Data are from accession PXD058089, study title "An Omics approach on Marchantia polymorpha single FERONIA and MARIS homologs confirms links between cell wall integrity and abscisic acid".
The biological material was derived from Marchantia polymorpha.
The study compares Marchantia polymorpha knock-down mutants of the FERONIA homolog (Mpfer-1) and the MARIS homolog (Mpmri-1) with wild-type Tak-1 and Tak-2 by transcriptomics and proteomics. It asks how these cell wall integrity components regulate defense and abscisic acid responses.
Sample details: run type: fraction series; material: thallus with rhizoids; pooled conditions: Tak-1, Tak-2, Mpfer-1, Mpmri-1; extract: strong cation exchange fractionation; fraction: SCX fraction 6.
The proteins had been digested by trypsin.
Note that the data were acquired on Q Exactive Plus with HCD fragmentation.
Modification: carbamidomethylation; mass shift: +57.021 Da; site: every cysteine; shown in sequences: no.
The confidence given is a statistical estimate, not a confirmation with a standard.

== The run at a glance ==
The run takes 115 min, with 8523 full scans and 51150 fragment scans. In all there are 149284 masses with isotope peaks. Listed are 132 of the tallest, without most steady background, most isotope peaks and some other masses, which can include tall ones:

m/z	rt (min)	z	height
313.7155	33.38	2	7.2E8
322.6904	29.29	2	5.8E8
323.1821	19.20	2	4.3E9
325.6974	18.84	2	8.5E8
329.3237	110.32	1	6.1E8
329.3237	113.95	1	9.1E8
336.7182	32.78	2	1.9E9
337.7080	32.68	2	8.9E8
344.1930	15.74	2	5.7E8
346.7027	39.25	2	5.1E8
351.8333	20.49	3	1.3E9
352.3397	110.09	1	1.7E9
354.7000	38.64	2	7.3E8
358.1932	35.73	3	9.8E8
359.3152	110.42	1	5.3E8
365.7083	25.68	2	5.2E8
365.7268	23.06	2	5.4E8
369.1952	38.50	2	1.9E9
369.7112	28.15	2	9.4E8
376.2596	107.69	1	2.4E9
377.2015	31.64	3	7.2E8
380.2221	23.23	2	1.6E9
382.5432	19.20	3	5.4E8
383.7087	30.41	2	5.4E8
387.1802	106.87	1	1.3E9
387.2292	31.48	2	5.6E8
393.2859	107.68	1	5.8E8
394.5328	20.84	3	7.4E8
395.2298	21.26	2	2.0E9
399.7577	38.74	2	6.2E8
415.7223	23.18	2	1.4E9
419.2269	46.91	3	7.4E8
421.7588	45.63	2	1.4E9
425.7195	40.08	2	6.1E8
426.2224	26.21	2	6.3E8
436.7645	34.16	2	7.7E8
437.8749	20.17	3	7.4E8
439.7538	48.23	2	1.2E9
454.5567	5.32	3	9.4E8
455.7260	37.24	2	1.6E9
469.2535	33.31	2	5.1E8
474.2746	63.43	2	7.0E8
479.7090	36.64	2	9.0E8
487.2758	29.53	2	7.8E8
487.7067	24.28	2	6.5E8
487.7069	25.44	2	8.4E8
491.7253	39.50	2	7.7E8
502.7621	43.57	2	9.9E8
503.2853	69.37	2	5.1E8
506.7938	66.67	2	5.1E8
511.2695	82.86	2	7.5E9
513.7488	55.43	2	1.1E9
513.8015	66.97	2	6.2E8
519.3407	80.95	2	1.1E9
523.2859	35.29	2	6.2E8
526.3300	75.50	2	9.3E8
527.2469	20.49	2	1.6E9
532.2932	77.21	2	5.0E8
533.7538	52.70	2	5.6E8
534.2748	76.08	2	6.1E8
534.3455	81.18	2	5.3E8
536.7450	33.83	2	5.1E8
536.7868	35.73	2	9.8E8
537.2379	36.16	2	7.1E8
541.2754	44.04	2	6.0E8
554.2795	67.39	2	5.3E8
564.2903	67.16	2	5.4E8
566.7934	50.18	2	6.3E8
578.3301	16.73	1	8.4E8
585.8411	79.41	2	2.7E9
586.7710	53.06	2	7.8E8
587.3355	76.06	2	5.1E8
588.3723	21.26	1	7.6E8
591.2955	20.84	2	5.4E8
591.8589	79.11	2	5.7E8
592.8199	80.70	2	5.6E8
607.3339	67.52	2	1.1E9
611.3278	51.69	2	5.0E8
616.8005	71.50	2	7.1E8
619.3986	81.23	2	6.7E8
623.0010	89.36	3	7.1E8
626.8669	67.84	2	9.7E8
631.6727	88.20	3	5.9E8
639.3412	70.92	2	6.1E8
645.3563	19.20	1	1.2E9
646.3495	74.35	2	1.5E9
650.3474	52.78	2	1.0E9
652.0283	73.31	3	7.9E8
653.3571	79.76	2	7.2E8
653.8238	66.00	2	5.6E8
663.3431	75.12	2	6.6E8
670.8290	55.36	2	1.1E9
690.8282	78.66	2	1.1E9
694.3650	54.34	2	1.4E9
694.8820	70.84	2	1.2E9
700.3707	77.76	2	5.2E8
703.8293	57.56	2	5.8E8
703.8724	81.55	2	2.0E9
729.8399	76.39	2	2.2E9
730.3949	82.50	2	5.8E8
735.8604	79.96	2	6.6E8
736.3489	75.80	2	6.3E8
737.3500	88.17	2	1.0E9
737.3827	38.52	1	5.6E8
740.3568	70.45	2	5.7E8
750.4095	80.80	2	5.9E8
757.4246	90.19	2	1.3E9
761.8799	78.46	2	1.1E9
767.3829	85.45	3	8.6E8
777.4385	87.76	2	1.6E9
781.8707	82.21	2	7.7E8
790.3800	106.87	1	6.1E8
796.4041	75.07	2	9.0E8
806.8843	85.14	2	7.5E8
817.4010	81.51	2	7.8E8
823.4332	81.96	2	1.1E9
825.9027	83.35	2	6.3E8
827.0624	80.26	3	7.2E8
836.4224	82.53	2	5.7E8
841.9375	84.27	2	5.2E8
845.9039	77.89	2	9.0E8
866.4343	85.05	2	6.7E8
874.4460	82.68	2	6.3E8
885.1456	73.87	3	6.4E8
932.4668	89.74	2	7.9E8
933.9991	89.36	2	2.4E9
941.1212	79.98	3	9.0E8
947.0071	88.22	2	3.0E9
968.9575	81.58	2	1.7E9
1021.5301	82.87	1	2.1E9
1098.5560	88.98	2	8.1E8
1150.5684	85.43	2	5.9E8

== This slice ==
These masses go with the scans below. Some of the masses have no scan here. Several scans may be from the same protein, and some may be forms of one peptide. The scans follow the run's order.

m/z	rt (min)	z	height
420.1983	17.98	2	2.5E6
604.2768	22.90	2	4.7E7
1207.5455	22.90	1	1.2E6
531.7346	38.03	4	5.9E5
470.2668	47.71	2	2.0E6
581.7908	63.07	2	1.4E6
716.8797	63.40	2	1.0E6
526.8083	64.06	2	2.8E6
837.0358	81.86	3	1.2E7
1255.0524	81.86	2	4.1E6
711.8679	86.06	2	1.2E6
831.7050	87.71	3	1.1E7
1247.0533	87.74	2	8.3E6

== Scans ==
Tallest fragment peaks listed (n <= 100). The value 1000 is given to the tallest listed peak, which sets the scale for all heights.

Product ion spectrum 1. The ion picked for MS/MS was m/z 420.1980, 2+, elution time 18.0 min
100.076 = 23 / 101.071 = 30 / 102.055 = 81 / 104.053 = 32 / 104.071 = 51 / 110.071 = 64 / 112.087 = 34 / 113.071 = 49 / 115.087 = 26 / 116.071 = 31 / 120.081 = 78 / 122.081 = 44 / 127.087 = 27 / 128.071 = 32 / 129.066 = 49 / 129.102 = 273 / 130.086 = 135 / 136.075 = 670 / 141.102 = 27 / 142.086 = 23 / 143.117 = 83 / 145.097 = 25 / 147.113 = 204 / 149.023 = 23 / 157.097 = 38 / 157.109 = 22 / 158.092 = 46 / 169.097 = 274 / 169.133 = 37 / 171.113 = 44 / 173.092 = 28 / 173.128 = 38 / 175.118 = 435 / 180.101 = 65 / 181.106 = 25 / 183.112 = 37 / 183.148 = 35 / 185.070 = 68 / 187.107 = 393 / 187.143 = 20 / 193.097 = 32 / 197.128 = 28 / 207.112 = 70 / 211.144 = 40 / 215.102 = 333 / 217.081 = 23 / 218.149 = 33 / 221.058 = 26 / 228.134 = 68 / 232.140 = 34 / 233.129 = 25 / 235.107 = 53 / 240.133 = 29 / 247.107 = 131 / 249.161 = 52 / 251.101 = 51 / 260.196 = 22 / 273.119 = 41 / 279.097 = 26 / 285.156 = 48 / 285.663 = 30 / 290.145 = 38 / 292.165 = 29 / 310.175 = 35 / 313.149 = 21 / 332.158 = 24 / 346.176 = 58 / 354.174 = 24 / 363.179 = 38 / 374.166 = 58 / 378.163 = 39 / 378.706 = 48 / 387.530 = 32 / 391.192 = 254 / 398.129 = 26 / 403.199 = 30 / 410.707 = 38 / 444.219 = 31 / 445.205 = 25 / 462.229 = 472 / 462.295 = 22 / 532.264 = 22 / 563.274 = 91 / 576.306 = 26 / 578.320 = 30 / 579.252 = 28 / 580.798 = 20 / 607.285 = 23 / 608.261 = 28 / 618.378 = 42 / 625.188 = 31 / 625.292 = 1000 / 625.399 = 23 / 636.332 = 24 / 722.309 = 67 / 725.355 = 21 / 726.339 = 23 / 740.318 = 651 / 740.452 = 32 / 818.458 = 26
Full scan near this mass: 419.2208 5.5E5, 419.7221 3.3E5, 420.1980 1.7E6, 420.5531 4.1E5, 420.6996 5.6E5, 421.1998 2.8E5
Candidate: VDYATDR [almost certain, 99%]
Protein: RRM domain-containing protein (AXG93_4586s1000, A0A176WDC2)
Assignments: 175.118 [y1 +R], 290.145 [y2 +D], 391.192 [y3 +T], 462.229 [y4 +A], 625.292 [y5 +Y], 313.149 [y5^2], 740.318 [y6 +D], 215.102 [b2 +VD], 378.163 [b3 +Y], 157.109 [y1-18], 158.092 [y1-17], 273.119 [y2-17], 374.166 [y3-17], 444.219 [y4-18], 445.205 [y4-17], 607.285 [y5-18], 608.261 [y5-17], 722.309 [y6-18], 187.107 [a2], 145.097 [internal-AT-28], 173.092 [internal-AT], 207.112 [internal-YA-28], 217.081 [internal-TD], 235.107 [internal-YA], 251.101 [internal-DY-28], 279.097 [internal-DY], 112.087 [imm R-17], 136.075 [imm Y]

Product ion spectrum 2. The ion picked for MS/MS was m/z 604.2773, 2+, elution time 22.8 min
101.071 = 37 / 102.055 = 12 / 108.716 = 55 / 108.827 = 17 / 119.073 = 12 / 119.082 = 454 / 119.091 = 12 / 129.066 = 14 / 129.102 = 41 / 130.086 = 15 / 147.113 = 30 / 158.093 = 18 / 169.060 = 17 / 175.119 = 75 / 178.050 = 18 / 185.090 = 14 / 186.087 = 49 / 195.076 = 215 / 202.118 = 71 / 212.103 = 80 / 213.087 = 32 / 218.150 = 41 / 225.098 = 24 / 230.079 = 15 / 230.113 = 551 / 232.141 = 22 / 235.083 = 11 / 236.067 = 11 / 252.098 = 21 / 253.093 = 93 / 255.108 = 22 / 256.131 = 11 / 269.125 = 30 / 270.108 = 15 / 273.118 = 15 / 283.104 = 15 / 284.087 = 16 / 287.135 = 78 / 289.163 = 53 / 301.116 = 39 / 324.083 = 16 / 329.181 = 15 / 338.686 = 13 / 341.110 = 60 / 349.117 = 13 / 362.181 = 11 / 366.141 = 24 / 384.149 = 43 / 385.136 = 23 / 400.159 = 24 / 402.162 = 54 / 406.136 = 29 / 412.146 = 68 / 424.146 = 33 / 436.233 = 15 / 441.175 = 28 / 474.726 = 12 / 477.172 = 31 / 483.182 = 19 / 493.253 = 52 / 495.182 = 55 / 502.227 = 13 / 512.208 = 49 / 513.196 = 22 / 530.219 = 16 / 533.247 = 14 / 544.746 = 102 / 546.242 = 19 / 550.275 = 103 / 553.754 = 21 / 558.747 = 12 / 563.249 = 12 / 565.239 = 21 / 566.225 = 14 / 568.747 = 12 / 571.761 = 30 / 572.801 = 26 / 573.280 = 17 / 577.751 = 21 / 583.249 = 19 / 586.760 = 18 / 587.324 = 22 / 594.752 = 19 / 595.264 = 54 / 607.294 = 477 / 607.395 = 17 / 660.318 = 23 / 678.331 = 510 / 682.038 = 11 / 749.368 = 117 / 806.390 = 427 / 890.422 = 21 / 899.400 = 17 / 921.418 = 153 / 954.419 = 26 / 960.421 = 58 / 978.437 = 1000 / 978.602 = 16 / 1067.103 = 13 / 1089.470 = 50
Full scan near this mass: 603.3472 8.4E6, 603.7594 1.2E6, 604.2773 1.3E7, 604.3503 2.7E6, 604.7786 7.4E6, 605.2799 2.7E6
Candidate: TQGDGAAGGGFGGR [almost certain, 99%]
Protein: RRM domain-containing protein (AXG93_4586s1000, A0A176WDC2)
Assignments: 175.119 [y1 +R], 232.141 [y2 +G], 289.163 [y3 +G], 436.233 [y4 +F], 493.253 [y5 +G], 550.275 [y6 +G], 607.294 [y7 +G], 678.331 [y8 +A], 749.368 [y9 +A], 806.390 [y10 +G], 921.418 [y11 +D], 978.437 [y12 +G], 553.754 [y13^2 +Q], 230.113 [b2 +TQ], 287.135 [b3 +G], 402.162 [b4 +D], 530.219 [b6 +GA], 158.093 [y1-17], 533.247 [y6-17], 960.421 [y12-18], 1089.470 [y13-17], 544.746 [y13-18^2], 212.103 [b2-18], 213.087 [b2-17], 269.125 [b3-18], 270.108 [b3-17], 384.149 [b4-18], 385.136 [b4-17], 441.175 [b5-18], 512.208 [b6-18], 513.196 [b6-17], 583.249 [b7-18], 202.118 [a2], 502.227 [a6], 129.066 [internal-GA], 186.087 [internal-QG], 230.079 [internal-GDG], 301.116 [internal-QGD], 101.071 [imm Q]

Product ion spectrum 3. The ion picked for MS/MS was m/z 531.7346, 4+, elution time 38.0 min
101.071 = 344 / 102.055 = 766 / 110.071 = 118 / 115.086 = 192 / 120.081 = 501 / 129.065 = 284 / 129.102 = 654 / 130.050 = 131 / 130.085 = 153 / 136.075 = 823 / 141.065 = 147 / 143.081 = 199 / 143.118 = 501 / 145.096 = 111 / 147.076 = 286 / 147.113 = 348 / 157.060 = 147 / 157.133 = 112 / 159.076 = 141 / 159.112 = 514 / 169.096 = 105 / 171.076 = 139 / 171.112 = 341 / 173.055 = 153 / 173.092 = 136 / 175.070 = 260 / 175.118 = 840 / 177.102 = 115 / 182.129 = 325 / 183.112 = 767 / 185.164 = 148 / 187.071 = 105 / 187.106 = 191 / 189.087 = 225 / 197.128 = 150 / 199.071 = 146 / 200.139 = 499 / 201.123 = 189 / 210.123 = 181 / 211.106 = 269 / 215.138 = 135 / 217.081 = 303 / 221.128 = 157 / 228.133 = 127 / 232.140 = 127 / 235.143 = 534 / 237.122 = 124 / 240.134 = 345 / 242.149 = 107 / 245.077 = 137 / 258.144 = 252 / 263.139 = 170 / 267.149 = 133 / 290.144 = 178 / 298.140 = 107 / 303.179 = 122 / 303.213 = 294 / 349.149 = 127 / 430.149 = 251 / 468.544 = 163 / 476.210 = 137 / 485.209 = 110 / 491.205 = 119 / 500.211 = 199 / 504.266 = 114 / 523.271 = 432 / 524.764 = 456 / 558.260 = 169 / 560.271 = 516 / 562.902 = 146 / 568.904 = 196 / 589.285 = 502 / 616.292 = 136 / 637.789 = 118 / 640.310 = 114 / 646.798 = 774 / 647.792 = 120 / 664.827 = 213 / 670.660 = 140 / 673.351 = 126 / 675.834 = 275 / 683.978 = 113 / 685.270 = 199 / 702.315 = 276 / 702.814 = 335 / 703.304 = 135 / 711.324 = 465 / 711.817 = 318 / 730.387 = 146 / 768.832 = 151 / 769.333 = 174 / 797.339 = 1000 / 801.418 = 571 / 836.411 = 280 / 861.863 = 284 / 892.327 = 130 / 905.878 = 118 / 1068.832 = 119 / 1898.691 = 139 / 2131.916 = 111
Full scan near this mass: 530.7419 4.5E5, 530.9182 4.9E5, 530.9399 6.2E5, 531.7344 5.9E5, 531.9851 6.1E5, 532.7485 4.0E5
Candidate: QVSSEGDEDEAREEMEKR [almost certain, 99%]
Protein: Uncharacterized protein (AXG93_673s1060, A0A176WIR6)
Assignments: 175.118 [y1 +R], 303.213 [y2 +K], 524.764 [y8^2], 589.285 [y9^2 +E], 646.798 [y10^2 +D], 711.324 [y11^2 +E], 768.832 [y12^2 +D], 797.339 [y13^2 +G], 861.863 [y14^2 +E], 228.133 [b2 +QV], 637.789 [y10-18^2], 702.315 [y11-18^2], 210.123 [b2-18], 211.106 [b2-17], 298.140 [b3-17], 101.071 [a1], 200.139 [a2], 102.055 [imm E], 702.814 [y11-18^2 M+1], 769.333 [y12^2 M+1]

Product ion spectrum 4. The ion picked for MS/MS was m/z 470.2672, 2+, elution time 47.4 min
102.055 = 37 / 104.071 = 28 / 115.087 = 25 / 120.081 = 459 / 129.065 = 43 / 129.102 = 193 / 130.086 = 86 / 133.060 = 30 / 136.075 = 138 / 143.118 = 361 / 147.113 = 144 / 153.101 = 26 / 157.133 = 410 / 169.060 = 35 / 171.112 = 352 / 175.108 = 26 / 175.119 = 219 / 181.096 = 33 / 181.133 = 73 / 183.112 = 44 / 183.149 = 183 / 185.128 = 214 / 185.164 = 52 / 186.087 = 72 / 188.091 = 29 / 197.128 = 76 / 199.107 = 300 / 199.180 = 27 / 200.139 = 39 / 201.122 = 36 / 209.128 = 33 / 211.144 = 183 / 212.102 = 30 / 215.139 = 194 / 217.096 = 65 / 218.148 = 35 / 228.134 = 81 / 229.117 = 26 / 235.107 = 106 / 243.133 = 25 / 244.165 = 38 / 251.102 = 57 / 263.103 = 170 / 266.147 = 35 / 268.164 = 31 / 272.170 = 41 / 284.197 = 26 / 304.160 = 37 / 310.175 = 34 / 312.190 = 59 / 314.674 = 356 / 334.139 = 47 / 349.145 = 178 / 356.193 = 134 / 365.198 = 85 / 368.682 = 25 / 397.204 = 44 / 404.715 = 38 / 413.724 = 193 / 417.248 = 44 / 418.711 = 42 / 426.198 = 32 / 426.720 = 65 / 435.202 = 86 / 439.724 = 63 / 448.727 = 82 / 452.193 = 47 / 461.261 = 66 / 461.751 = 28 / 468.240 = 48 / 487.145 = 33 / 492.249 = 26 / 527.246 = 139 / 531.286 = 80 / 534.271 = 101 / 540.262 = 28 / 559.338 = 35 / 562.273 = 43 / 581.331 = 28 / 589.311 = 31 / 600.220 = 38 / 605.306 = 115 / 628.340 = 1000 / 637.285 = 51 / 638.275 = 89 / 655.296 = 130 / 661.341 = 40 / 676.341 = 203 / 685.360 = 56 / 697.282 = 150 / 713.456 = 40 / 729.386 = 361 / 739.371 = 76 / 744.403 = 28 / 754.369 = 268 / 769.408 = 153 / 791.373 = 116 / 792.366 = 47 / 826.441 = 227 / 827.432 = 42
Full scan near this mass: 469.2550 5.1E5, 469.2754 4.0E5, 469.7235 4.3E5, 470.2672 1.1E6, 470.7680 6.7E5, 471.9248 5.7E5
Candidate: LPTPNIER [almost certain, 99%]
Protein: Uncharacterized protein (AXG93_673s1060, A0A176WIR6)
Assignments: 175.119 [y1 +R], 304.160 [y2 +E], 417.248 [y3 +I], 531.286 [y4 +N], 266.147 [y4^2], 628.340 [y5 +P], 314.674 [y5^2], 729.386 [y6 +T], 365.198 [y6^2], 826.441 [y7 +P], 413.724 [y7^2], 211.144 [b2 +LP], 312.190 [b3 +T], 356.193 [y6-18^2], 404.715 [y7-18^2], 183.149 [a2], 284.197 [a3], 461.261 [precursor-18^2], 461.751 [precursor-17^2], 102.055 [imm E]

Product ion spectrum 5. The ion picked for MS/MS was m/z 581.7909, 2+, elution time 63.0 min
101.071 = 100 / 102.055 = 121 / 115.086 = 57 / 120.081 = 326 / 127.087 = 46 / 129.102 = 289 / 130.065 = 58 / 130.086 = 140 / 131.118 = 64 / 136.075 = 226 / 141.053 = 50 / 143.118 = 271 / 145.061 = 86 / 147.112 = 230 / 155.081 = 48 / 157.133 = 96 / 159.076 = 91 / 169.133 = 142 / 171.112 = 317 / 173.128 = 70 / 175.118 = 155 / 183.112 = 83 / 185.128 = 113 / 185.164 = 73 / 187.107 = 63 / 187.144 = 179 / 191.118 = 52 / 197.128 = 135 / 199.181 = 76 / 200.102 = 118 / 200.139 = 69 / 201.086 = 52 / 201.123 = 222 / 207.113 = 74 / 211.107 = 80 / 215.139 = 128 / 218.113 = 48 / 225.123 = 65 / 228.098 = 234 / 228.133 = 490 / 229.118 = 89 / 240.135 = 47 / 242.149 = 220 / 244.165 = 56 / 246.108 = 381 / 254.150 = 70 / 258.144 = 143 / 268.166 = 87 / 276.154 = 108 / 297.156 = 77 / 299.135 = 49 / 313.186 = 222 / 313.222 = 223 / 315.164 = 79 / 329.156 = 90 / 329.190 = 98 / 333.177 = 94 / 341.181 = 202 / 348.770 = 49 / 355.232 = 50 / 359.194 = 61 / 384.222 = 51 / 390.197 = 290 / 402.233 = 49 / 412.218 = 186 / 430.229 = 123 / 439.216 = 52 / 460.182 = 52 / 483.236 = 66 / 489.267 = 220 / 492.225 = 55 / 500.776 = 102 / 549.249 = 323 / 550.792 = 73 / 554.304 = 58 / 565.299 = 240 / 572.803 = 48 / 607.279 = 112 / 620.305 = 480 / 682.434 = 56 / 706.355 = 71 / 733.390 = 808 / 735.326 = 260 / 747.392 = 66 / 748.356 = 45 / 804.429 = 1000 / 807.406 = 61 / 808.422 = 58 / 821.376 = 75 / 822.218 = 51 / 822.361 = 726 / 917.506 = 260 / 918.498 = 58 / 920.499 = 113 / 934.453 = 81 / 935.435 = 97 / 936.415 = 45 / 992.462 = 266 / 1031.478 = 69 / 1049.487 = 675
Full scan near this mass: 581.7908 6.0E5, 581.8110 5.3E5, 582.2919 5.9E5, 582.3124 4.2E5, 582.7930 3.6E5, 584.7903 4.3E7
Candidate: IGGLSWGTDEK [almost certain, 99%]
Protein: RRM domain-containing protein (AXG93_4586s1000, A0A176WDC2)
Assignments: 147.112 [y1 +K], 276.154 [y2 +E], 492.225 [y4 +TD], 549.249 [y5 +G], 735.326 [y6 +W], 822.361 [y7 +S], 935.435 [y8 +L], 992.462 [y9 +G], 1049.487 [y10 +G], 171.112 [b2 +IG], 228.133 [b3 +G], 129.102 [y1-18], 130.086 [y1-17], 258.144 [y2-18], 1031.478 [y10-18], 143.118 [a2], 200.139 [a3], 315.164 [internal-GGLS], 460.182 [internal-WGTD], 102.055 [imm E]

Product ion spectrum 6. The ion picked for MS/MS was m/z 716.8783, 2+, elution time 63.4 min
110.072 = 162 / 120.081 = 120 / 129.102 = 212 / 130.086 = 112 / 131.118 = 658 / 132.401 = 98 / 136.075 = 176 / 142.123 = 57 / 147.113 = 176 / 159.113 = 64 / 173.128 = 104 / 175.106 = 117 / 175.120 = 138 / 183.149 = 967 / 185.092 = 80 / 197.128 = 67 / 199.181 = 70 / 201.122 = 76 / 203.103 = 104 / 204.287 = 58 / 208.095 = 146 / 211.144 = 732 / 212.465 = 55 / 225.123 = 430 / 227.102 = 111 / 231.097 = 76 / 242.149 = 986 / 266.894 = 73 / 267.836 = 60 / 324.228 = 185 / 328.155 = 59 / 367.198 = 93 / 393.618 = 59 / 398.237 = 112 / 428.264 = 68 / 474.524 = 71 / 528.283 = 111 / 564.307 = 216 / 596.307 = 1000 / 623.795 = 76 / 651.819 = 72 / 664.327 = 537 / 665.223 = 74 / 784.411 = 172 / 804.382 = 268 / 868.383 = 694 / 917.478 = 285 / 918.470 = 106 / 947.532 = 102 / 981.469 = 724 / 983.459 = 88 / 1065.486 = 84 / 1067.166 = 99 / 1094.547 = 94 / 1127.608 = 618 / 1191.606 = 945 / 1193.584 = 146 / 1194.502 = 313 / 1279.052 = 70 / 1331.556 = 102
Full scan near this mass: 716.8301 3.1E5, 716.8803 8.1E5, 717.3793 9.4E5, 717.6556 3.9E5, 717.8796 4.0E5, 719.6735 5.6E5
Candidate: IQPIIGM[Oxidation]PAEGYK [almost certain, 99%]
Protein: Uncharacterized protein (AXG93_673s1060, A0A176WIR6)
Assignments: 147.113 [y1 +K], 367.198 [y3 +GY], 664.327 [y6 +PAE], 868.383 [y8 +GM[Oxidation]], 981.469 [y9 +I], 1094.547 [y10 +I], 1191.606 [y11 +P], 596.307 [y11^2], 242.149 [b2 +IQ], 129.102 [y1-18], 130.086 [y1-17], 804.382 [y8-64], 1127.608 [y11-64], 564.307 [y11-64^2], 651.819 [y12-17^2], 225.123 [b2-17], 183.149 [internal-PI-28], 211.144 [internal-PI], 324.228 [internal-PII], 528.283 [internal-PIIGM[Oxidation]], 136.075 [imm Y]

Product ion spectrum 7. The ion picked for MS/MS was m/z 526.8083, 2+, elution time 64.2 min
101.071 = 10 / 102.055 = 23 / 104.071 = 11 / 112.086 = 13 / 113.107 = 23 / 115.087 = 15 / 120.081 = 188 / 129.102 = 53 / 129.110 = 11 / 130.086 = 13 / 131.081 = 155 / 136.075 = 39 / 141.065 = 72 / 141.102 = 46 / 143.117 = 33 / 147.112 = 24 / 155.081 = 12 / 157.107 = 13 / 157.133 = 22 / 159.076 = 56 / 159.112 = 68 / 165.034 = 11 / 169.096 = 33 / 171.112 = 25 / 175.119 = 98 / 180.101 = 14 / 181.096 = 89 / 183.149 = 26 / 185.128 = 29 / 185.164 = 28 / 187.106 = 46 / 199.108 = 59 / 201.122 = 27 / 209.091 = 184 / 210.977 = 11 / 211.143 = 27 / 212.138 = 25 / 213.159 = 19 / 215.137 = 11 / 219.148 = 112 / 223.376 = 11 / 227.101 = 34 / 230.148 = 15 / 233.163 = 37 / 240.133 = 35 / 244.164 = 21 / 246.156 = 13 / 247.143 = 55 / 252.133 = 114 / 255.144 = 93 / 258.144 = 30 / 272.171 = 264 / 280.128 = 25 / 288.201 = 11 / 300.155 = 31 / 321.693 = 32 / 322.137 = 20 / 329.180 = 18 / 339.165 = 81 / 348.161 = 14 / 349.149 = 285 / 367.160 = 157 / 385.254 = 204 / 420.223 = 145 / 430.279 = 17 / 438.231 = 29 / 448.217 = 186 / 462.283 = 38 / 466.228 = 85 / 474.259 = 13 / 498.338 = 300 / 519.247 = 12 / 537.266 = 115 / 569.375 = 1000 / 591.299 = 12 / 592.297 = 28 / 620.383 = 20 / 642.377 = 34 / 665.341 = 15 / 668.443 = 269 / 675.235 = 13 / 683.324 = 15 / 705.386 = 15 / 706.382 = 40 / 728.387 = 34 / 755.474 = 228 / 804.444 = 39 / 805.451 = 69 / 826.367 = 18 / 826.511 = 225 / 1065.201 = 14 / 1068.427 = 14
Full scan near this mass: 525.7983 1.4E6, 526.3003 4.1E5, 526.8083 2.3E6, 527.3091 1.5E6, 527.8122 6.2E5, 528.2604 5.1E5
Candidate: EPASVALLPR [almost certain, 99%]
Protein: Uncharacterized protein (AXG93_673s1060, A0A176WIR6)
Assignments: 175.119 [y1 +R], 272.171 [y2 +P], 385.254 [y3 +L], 498.338 [y4 +L], 569.375 [y5 +A], 668.443 [y6 +V], 755.474 [y7 +S], 826.511 [y8 +A], 462.283 [y9^2 +P], 227.101 [b2 +EP], 157.107 [y1-18], 255.144 [y2-17], 209.091 [b2-18], 280.128 [b3-18], 367.160 [b4-18], 466.228 [b5-18], 537.266 [b6-18], 102.055 [a1], 199.108 [a2], 131.081 [internal-AS-28], 141.065 [internal-AS-18], 141.102 [internal-PA-28], 143.117 [internal-VA-28], 157.133 [internal-AL-28], 159.076 [internal-AS], 159.112 [internal-SV-28], 169.096 [internal-PA], 171.112 [internal-VA], 183.149 [internal-LP-28], 185.128 [internal-AL], 187.106 [internal-SV], 211.143 [internal-LP], 240.133 [internal-ASV-18], 258.144 [internal-ASV], 329.180 [internal-ASVA], 112.086 [imm R-17]

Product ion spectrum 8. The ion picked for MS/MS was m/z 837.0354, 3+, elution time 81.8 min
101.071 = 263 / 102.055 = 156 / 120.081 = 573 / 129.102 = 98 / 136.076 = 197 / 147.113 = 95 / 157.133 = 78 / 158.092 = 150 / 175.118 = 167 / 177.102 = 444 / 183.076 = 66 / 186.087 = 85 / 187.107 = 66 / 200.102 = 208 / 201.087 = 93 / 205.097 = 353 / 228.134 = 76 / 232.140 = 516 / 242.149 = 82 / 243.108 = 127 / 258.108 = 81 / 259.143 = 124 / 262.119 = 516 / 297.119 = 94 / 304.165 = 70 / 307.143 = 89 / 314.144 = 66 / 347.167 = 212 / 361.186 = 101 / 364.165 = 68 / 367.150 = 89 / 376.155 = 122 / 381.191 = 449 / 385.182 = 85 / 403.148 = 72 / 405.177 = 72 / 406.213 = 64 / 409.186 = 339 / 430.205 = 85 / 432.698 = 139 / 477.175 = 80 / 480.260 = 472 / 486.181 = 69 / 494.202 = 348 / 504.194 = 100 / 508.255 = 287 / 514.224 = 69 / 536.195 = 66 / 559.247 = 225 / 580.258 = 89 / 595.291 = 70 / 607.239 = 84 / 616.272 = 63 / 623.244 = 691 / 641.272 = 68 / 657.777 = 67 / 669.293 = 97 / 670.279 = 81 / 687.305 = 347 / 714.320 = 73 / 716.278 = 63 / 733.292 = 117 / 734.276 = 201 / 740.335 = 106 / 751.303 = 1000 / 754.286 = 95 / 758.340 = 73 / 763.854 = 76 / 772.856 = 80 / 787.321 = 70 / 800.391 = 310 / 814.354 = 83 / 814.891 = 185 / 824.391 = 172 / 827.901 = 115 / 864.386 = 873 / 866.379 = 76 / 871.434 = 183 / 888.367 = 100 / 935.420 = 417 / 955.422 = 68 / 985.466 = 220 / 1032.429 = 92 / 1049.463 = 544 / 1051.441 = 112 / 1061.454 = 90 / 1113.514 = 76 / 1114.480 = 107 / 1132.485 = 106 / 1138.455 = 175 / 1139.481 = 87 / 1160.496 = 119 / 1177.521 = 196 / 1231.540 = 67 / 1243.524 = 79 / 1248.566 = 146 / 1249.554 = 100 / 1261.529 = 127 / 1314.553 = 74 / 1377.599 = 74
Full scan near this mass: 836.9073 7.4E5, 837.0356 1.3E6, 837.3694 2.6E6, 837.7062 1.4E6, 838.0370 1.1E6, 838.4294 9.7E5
Candidate: GFGFVSYTSDAEAQNALQEM[Oxidation]DGR [almost certain, 99%]
Protein: RRM domain-containing protein (AXG93_4586s1000, A0A176WDC2)
Assignments: 175.118 [y1 +R], 232.140 [y2 +G], 347.167 [y3 +D], 494.202 [y4 +M[Oxidation]], 623.244 [y5 +E], 751.303 [y6 +Q], 376.155 [y6^2], 864.386 [y7 +L], 432.698 [y7^2], 935.420 [y8 +A], 1049.463 [y9 +N], 1177.521 [y10 +Q], 1248.566 [y11 +A], 1377.599 [y12 +E], 205.097 [b2 +GF], 262.119 [b3 +G], 409.186 [b4 +F], 508.255 [b5 +V], 595.291 [b6 +S], 758.340 [b7 +Y], 1061.454 [b10 +TSD], 1132.485 [b11 +A], 1261.529 [b12 +E], 158.092 [y1-17], 430.205 [y4-64], 477.175 [y4-17], 559.247 [y5-64], 687.305 [y6-64], 733.292 [y6-18], 734.276 [y6-17], 367.150 [y6-18^2], 800.391 [y7-64], 985.466 [y9-64], 1032.429 [y9-17], 1160.496 [y10-17], 580.258 [y10-18^2], 1231.540 [y11-17], 616.272 [y11-17^2], 740.335 [b7-18], 1114.480 [b11-18], 1243.524 [b12-18], 1314.553 [b13-18], 177.102 [a2], 381.191 [a4], 480.260 [a5], 183.076 [internal-AE-18], 186.087 [internal-NA], 187.107 [internal-VS], 200.102 [internal-AQ], 201.087 [internal-AE], 242.149 [internal-LQ], 243.108 [internal-QN], 258.108 [internal-QE], 304.165 [internal-GFV], 314.144 [internal-AQN], 385.182 [internal-AQNA], 403.148 [internal-SDAE], 101.071 [imm Q], 102.055 [imm E], 120.081 [imm F], 136.076 [imm Y]

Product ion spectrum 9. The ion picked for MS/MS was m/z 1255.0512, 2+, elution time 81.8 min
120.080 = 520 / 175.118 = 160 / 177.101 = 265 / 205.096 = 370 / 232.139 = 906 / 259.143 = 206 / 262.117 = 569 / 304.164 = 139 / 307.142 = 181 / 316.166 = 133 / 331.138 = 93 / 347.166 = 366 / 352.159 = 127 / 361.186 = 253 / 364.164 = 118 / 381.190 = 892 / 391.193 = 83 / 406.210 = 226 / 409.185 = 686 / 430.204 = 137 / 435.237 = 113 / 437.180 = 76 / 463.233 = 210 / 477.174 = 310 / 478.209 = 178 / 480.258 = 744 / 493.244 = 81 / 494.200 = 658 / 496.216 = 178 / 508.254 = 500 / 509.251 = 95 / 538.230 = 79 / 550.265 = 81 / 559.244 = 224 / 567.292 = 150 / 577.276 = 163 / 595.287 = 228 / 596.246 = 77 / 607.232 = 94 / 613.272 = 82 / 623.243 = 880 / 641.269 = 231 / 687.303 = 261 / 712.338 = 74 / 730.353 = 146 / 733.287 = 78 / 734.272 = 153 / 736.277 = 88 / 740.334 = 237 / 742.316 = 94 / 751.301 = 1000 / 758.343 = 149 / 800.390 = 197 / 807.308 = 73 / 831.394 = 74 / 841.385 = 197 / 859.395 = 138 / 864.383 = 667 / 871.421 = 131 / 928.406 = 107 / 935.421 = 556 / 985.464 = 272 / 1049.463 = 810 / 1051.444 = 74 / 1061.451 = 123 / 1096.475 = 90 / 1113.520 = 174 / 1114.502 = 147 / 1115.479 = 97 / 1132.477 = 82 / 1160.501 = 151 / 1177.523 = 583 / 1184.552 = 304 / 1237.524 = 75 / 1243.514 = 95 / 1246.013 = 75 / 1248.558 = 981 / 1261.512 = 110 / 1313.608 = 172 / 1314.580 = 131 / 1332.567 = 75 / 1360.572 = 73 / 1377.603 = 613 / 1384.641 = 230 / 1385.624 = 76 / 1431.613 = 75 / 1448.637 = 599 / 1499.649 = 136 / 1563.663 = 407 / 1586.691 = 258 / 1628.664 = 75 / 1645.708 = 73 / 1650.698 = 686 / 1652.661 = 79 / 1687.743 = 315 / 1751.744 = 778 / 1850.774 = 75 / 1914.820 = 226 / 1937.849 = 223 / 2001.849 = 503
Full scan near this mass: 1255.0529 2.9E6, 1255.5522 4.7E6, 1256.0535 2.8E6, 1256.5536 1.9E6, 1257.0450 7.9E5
Same neutral mass as scan 8, in a different charge state and at about the same time. Recurring here: that scan's y5, y6, y7, y8, y9, y10, y11 and y12.
Candidate: GFGFVSYTSDAEAQNALQEM[Oxidation]DGR [almost certain, 99%]
Protein: RRM domain-containing protein (AXG93_4586s1000, A0A176WDC2)
Assignments: 175.118 [y1 +R], 232.139 [y2 +G], 347.166 [y3 +D], 494.200 [y4 +M[Oxidation]], 623.243 [y5 +E], 751.301 [y6 +Q], 864.383 [y7 +L], 935.421 [y8 +A], 1049.463 [y9 +N], 1177.523 [y10 +Q], 1248.558 [y11 +A], 1377.603 [y12 +E], 1448.637 [y13 +A], 1563.663 [y14 +D], 1650.698 [y15 +S], 1751.744 [y16 +T], 1914.820 [y17 +Y], 2001.849 [y18 +S], 205.096 [b2 +GF], 262.117 [b3 +G], 409.185 [b4 +F], 508.254 [b5 +V], 595.287 [b6 +S], 758.343 [b7 +Y], 859.395 [b8 +T], 1061.451 [b10 +SD], 1332.567 [b13 +AEA], 1645.708 [b16 +QNA], 430.204 [y4-64], 477.174 [y4-17], 559.244 [y5-64], 687.303 [y6-64], 733.287 [y6-18], 734.272 [y6-17], 800.390 [y7-64], 871.421 [y8-64], 985.464 [y9-64], 1113.520 [y10-64], 1160.501 [y10-17], 1313.608 [y12-64], 1360.572 [y12-17], 1384.641 [y13-64], 1431.613 [y13-17], 1586.691 [y15-64], 1687.743 [y16-64], 1937.849 [y18-64], 1115.479 [y20-18^2], 577.276 [b6-18], 740.334 [b7-18], 841.385 [b8-18], 1243.514 [b12-18], 177.101 [a2], 381.190 [a4], 480.258 [a5], 567.292 [a6], 730.353 [a7], 304.164 [internal-GFV], 391.193 [internal-GFVS], 120.080 [imm F]

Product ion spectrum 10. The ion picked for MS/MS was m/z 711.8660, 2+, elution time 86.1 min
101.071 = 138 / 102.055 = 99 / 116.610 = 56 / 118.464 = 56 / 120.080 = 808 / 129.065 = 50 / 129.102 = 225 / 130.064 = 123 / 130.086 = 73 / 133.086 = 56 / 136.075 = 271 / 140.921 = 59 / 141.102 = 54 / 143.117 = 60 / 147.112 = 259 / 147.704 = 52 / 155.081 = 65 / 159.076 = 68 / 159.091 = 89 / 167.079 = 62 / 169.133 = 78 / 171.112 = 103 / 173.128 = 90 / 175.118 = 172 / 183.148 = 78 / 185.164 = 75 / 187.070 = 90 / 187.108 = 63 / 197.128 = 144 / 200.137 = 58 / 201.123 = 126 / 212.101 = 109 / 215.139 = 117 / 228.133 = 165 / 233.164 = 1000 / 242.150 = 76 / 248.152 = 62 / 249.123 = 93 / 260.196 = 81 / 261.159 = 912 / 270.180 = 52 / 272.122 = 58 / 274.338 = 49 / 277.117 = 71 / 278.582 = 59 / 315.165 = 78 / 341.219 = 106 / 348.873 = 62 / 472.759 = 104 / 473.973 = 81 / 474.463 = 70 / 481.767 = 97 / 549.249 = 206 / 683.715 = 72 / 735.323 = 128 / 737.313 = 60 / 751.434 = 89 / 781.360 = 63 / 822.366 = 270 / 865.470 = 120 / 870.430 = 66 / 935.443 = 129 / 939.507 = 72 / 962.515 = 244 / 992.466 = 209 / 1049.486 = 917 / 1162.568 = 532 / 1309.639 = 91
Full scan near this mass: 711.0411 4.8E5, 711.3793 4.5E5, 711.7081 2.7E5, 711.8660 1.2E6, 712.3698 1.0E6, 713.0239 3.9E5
Relative to scan 5, the neutral mass is about 260.15 Da heavier. Recurring here: that scan's y1, y5, y6, y7, y8, y9 and y10.
Candidate: LFIGGLSWGTDEK [almost certain, 99%]
Protein: RRM domain-containing protein (AXG93_4586s1000, A0A176WDC2)
Assignments: 147.112 [y1 +K], 549.249 [y5], 735.323 [y6 +W], 822.366 [y7 +S], 935.443 [y8 +L], 992.466 [y9 +G], 1049.486 [y10 +G], 1162.568 [y11 +I], 1309.639 [y12 +F], 261.159 [b2 +LF], 129.102 [y1-18], 130.086 [y1-17], 233.164 [a2], 143.117 [internal-IG-28], 159.076 [internal-GT], 171.112 [internal-IG], 173.128 [internal-LS-28], 201.123 [internal-LS], 228.133 [internal-IGG], 315.165 [internal-GGLS], 341.219 [internal-IGGL], 102.055 [imm E], 120.080 [imm F], 159.091 [imm W]

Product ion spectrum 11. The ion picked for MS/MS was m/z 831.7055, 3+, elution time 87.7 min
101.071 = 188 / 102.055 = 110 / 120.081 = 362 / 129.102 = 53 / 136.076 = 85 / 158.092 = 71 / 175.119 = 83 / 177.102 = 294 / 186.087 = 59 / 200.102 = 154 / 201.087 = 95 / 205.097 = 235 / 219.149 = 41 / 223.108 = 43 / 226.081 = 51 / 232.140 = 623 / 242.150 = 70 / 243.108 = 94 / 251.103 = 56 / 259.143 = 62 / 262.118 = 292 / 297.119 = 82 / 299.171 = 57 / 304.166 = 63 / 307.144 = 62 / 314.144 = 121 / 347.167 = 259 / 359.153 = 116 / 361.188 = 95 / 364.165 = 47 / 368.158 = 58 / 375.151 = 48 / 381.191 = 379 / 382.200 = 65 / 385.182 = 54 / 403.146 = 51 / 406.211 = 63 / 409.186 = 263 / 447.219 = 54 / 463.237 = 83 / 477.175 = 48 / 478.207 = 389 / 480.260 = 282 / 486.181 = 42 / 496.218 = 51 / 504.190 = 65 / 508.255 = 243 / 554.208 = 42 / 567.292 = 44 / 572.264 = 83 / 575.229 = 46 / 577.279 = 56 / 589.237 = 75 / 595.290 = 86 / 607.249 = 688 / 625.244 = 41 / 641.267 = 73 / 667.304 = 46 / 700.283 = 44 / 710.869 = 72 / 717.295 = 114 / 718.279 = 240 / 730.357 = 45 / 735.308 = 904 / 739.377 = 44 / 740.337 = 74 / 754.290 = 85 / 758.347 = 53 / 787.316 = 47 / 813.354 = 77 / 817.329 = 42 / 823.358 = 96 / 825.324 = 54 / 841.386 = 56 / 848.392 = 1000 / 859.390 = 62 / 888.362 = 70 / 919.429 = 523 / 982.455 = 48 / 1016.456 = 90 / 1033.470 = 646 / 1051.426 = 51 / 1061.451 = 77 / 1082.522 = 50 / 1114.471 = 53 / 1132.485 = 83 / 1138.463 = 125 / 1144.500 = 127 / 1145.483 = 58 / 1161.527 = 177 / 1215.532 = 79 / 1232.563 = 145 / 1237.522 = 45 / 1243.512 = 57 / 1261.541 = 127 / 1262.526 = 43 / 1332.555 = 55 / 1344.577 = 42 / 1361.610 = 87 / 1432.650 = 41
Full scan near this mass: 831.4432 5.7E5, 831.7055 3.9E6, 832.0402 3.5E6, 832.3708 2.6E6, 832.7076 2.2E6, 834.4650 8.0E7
Against scan 8, this peptide measures about 15.99 Da lighter. The peaks in common include that scan's b6, b7, b10, b11, b12, y1, y2 and y3. Moved by the same mass, divided by the ion's charge: that scan's y4 to 478.207, y5 to 607.249, y6 to 735.308, y6^2 to 368.158, y7 to 848.392.
Candidate: GFGFVSYTSDAEAQNALQEMDGR [almost certain, 99%]
Protein: RRM domain-containing protein (AXG93_4586s1000, A0A176WDC2)
Assignments: 175.119 [y1 +R], 232.140 [y2 +G], 347.167 [y3 +D], 478.207 [y4 +M], 607.249 [y5 +E], 735.308 [y6 +Q], 368.158 [y6^2], 848.392 [y7 +L], 919.429 [y8 +A], 1033.470 [y9 +N], 1161.527 [y10 +Q], 1232.563 [y11 +A], 1361.610 [y12 +E], 1432.650 [y13 +A], 205.097 [b2 +GF], 262.118 [b3 +G], 409.186 [b4 +F], 508.255 [b5 +V], 595.290 [b6 +S], 758.347 [b7 +Y], 859.390 [b8 +T], 1061.451 [b10 +SD], 1132.485 [b11 +A], 1261.541 [b12 +E], 158.092 [y1-17], 589.237 [y5-18], 717.295 [y6-18], 718.279 [y6-17], 359.153 [y6-18^2], 1144.500 [y10-17], 572.264 [y10-18^2], 1215.532 [y11-17], 1344.577 [y12-17], 577.279 [b6-18], 740.337 [b7-18], 841.386 [b8-18], 177.102 [a2], 381.191 [a4], 480.260 [a5], 567.292 [a6], 730.357 [a7], 186.087 [internal-NA], 200.102 [internal-AQ], 201.087 [internal-AE], 223.108 [internal-SY-28], 242.150 [internal-LQ], 243.108 [internal-QN], 251.103 [internal-SY], 299.171 [internal-NAL], 304.166 [internal-GFV], 314.144 [internal-AQN], 375.151 [internal-TSDA], 385.182 [internal-AQNA], 403.146 [internal-SDAE], 101.071 [imm Q], 102.055 [imm E], 120.081 [imm F], 136.076 [imm Y]

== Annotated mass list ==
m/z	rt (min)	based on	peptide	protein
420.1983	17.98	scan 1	VDYATDR	RRM domain-containing protein (A0A176WDC2)
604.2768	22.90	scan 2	TQGDGAAGGGFGGR	RRM domain-containing protein (A0A176WDC2)
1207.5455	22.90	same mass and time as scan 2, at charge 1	TQGDGAAGGGFGGR	RRM domain-containing protein (A0A176WDC2)
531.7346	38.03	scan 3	QVSSEGDEDEAREEMEKR	Uncharacterized protein (A0A176WIR6)
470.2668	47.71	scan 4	LPTPNIER	Uncharacterized protein (A0A176WIR6)
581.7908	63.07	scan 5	IGGLSWGTDEK	RRM domain-containing protein (A0A176WDC2)
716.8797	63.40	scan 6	IQPIIGM[Oxidation]PAEGYK	Uncharacterized protein (A0A176WIR6)
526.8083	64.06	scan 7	EPASVALLPR	Uncharacterized protein (A0A176WIR6)
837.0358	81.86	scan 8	GFGFVSYTSDAEAQNALQEM[Oxidation]DGR	RRM domain-containing protein (A0A176WDC2)
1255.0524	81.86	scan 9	GFGFVSYTSDAEAQNALQEM[Oxidation]DGR	RRM domain-containing protein (A0A176WDC2)
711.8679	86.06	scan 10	LFIGGLSWGTDEK	RRM domain-containing protein (A0A176WDC2)
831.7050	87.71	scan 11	GFGFVSYTSDAEAQNALQEMDGR	RRM domain-containing protein (A0A176WDC2)
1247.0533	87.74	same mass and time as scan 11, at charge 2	GFGFVSYTSDAEAQNALQEMDGR	RRM domain-containing protein (A0A176WDC2)

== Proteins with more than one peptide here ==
- Scans 1, 2, 5, 8, 9, 10 and 11: 5 peptides of RRM domain-containing protein (AXG93_4586s1000, A0A176WDC2). These scans cover residues 40-52, 80-102 and 111-131 of its 174 residues.
- Scans 3, 4, 6 and 7: 4 peptides of Uncharacterized protein (AXG93_673s1060, A0A176WIR6). These scans cover residues 13-40, 132-139 and 414-426 of its 550 residues.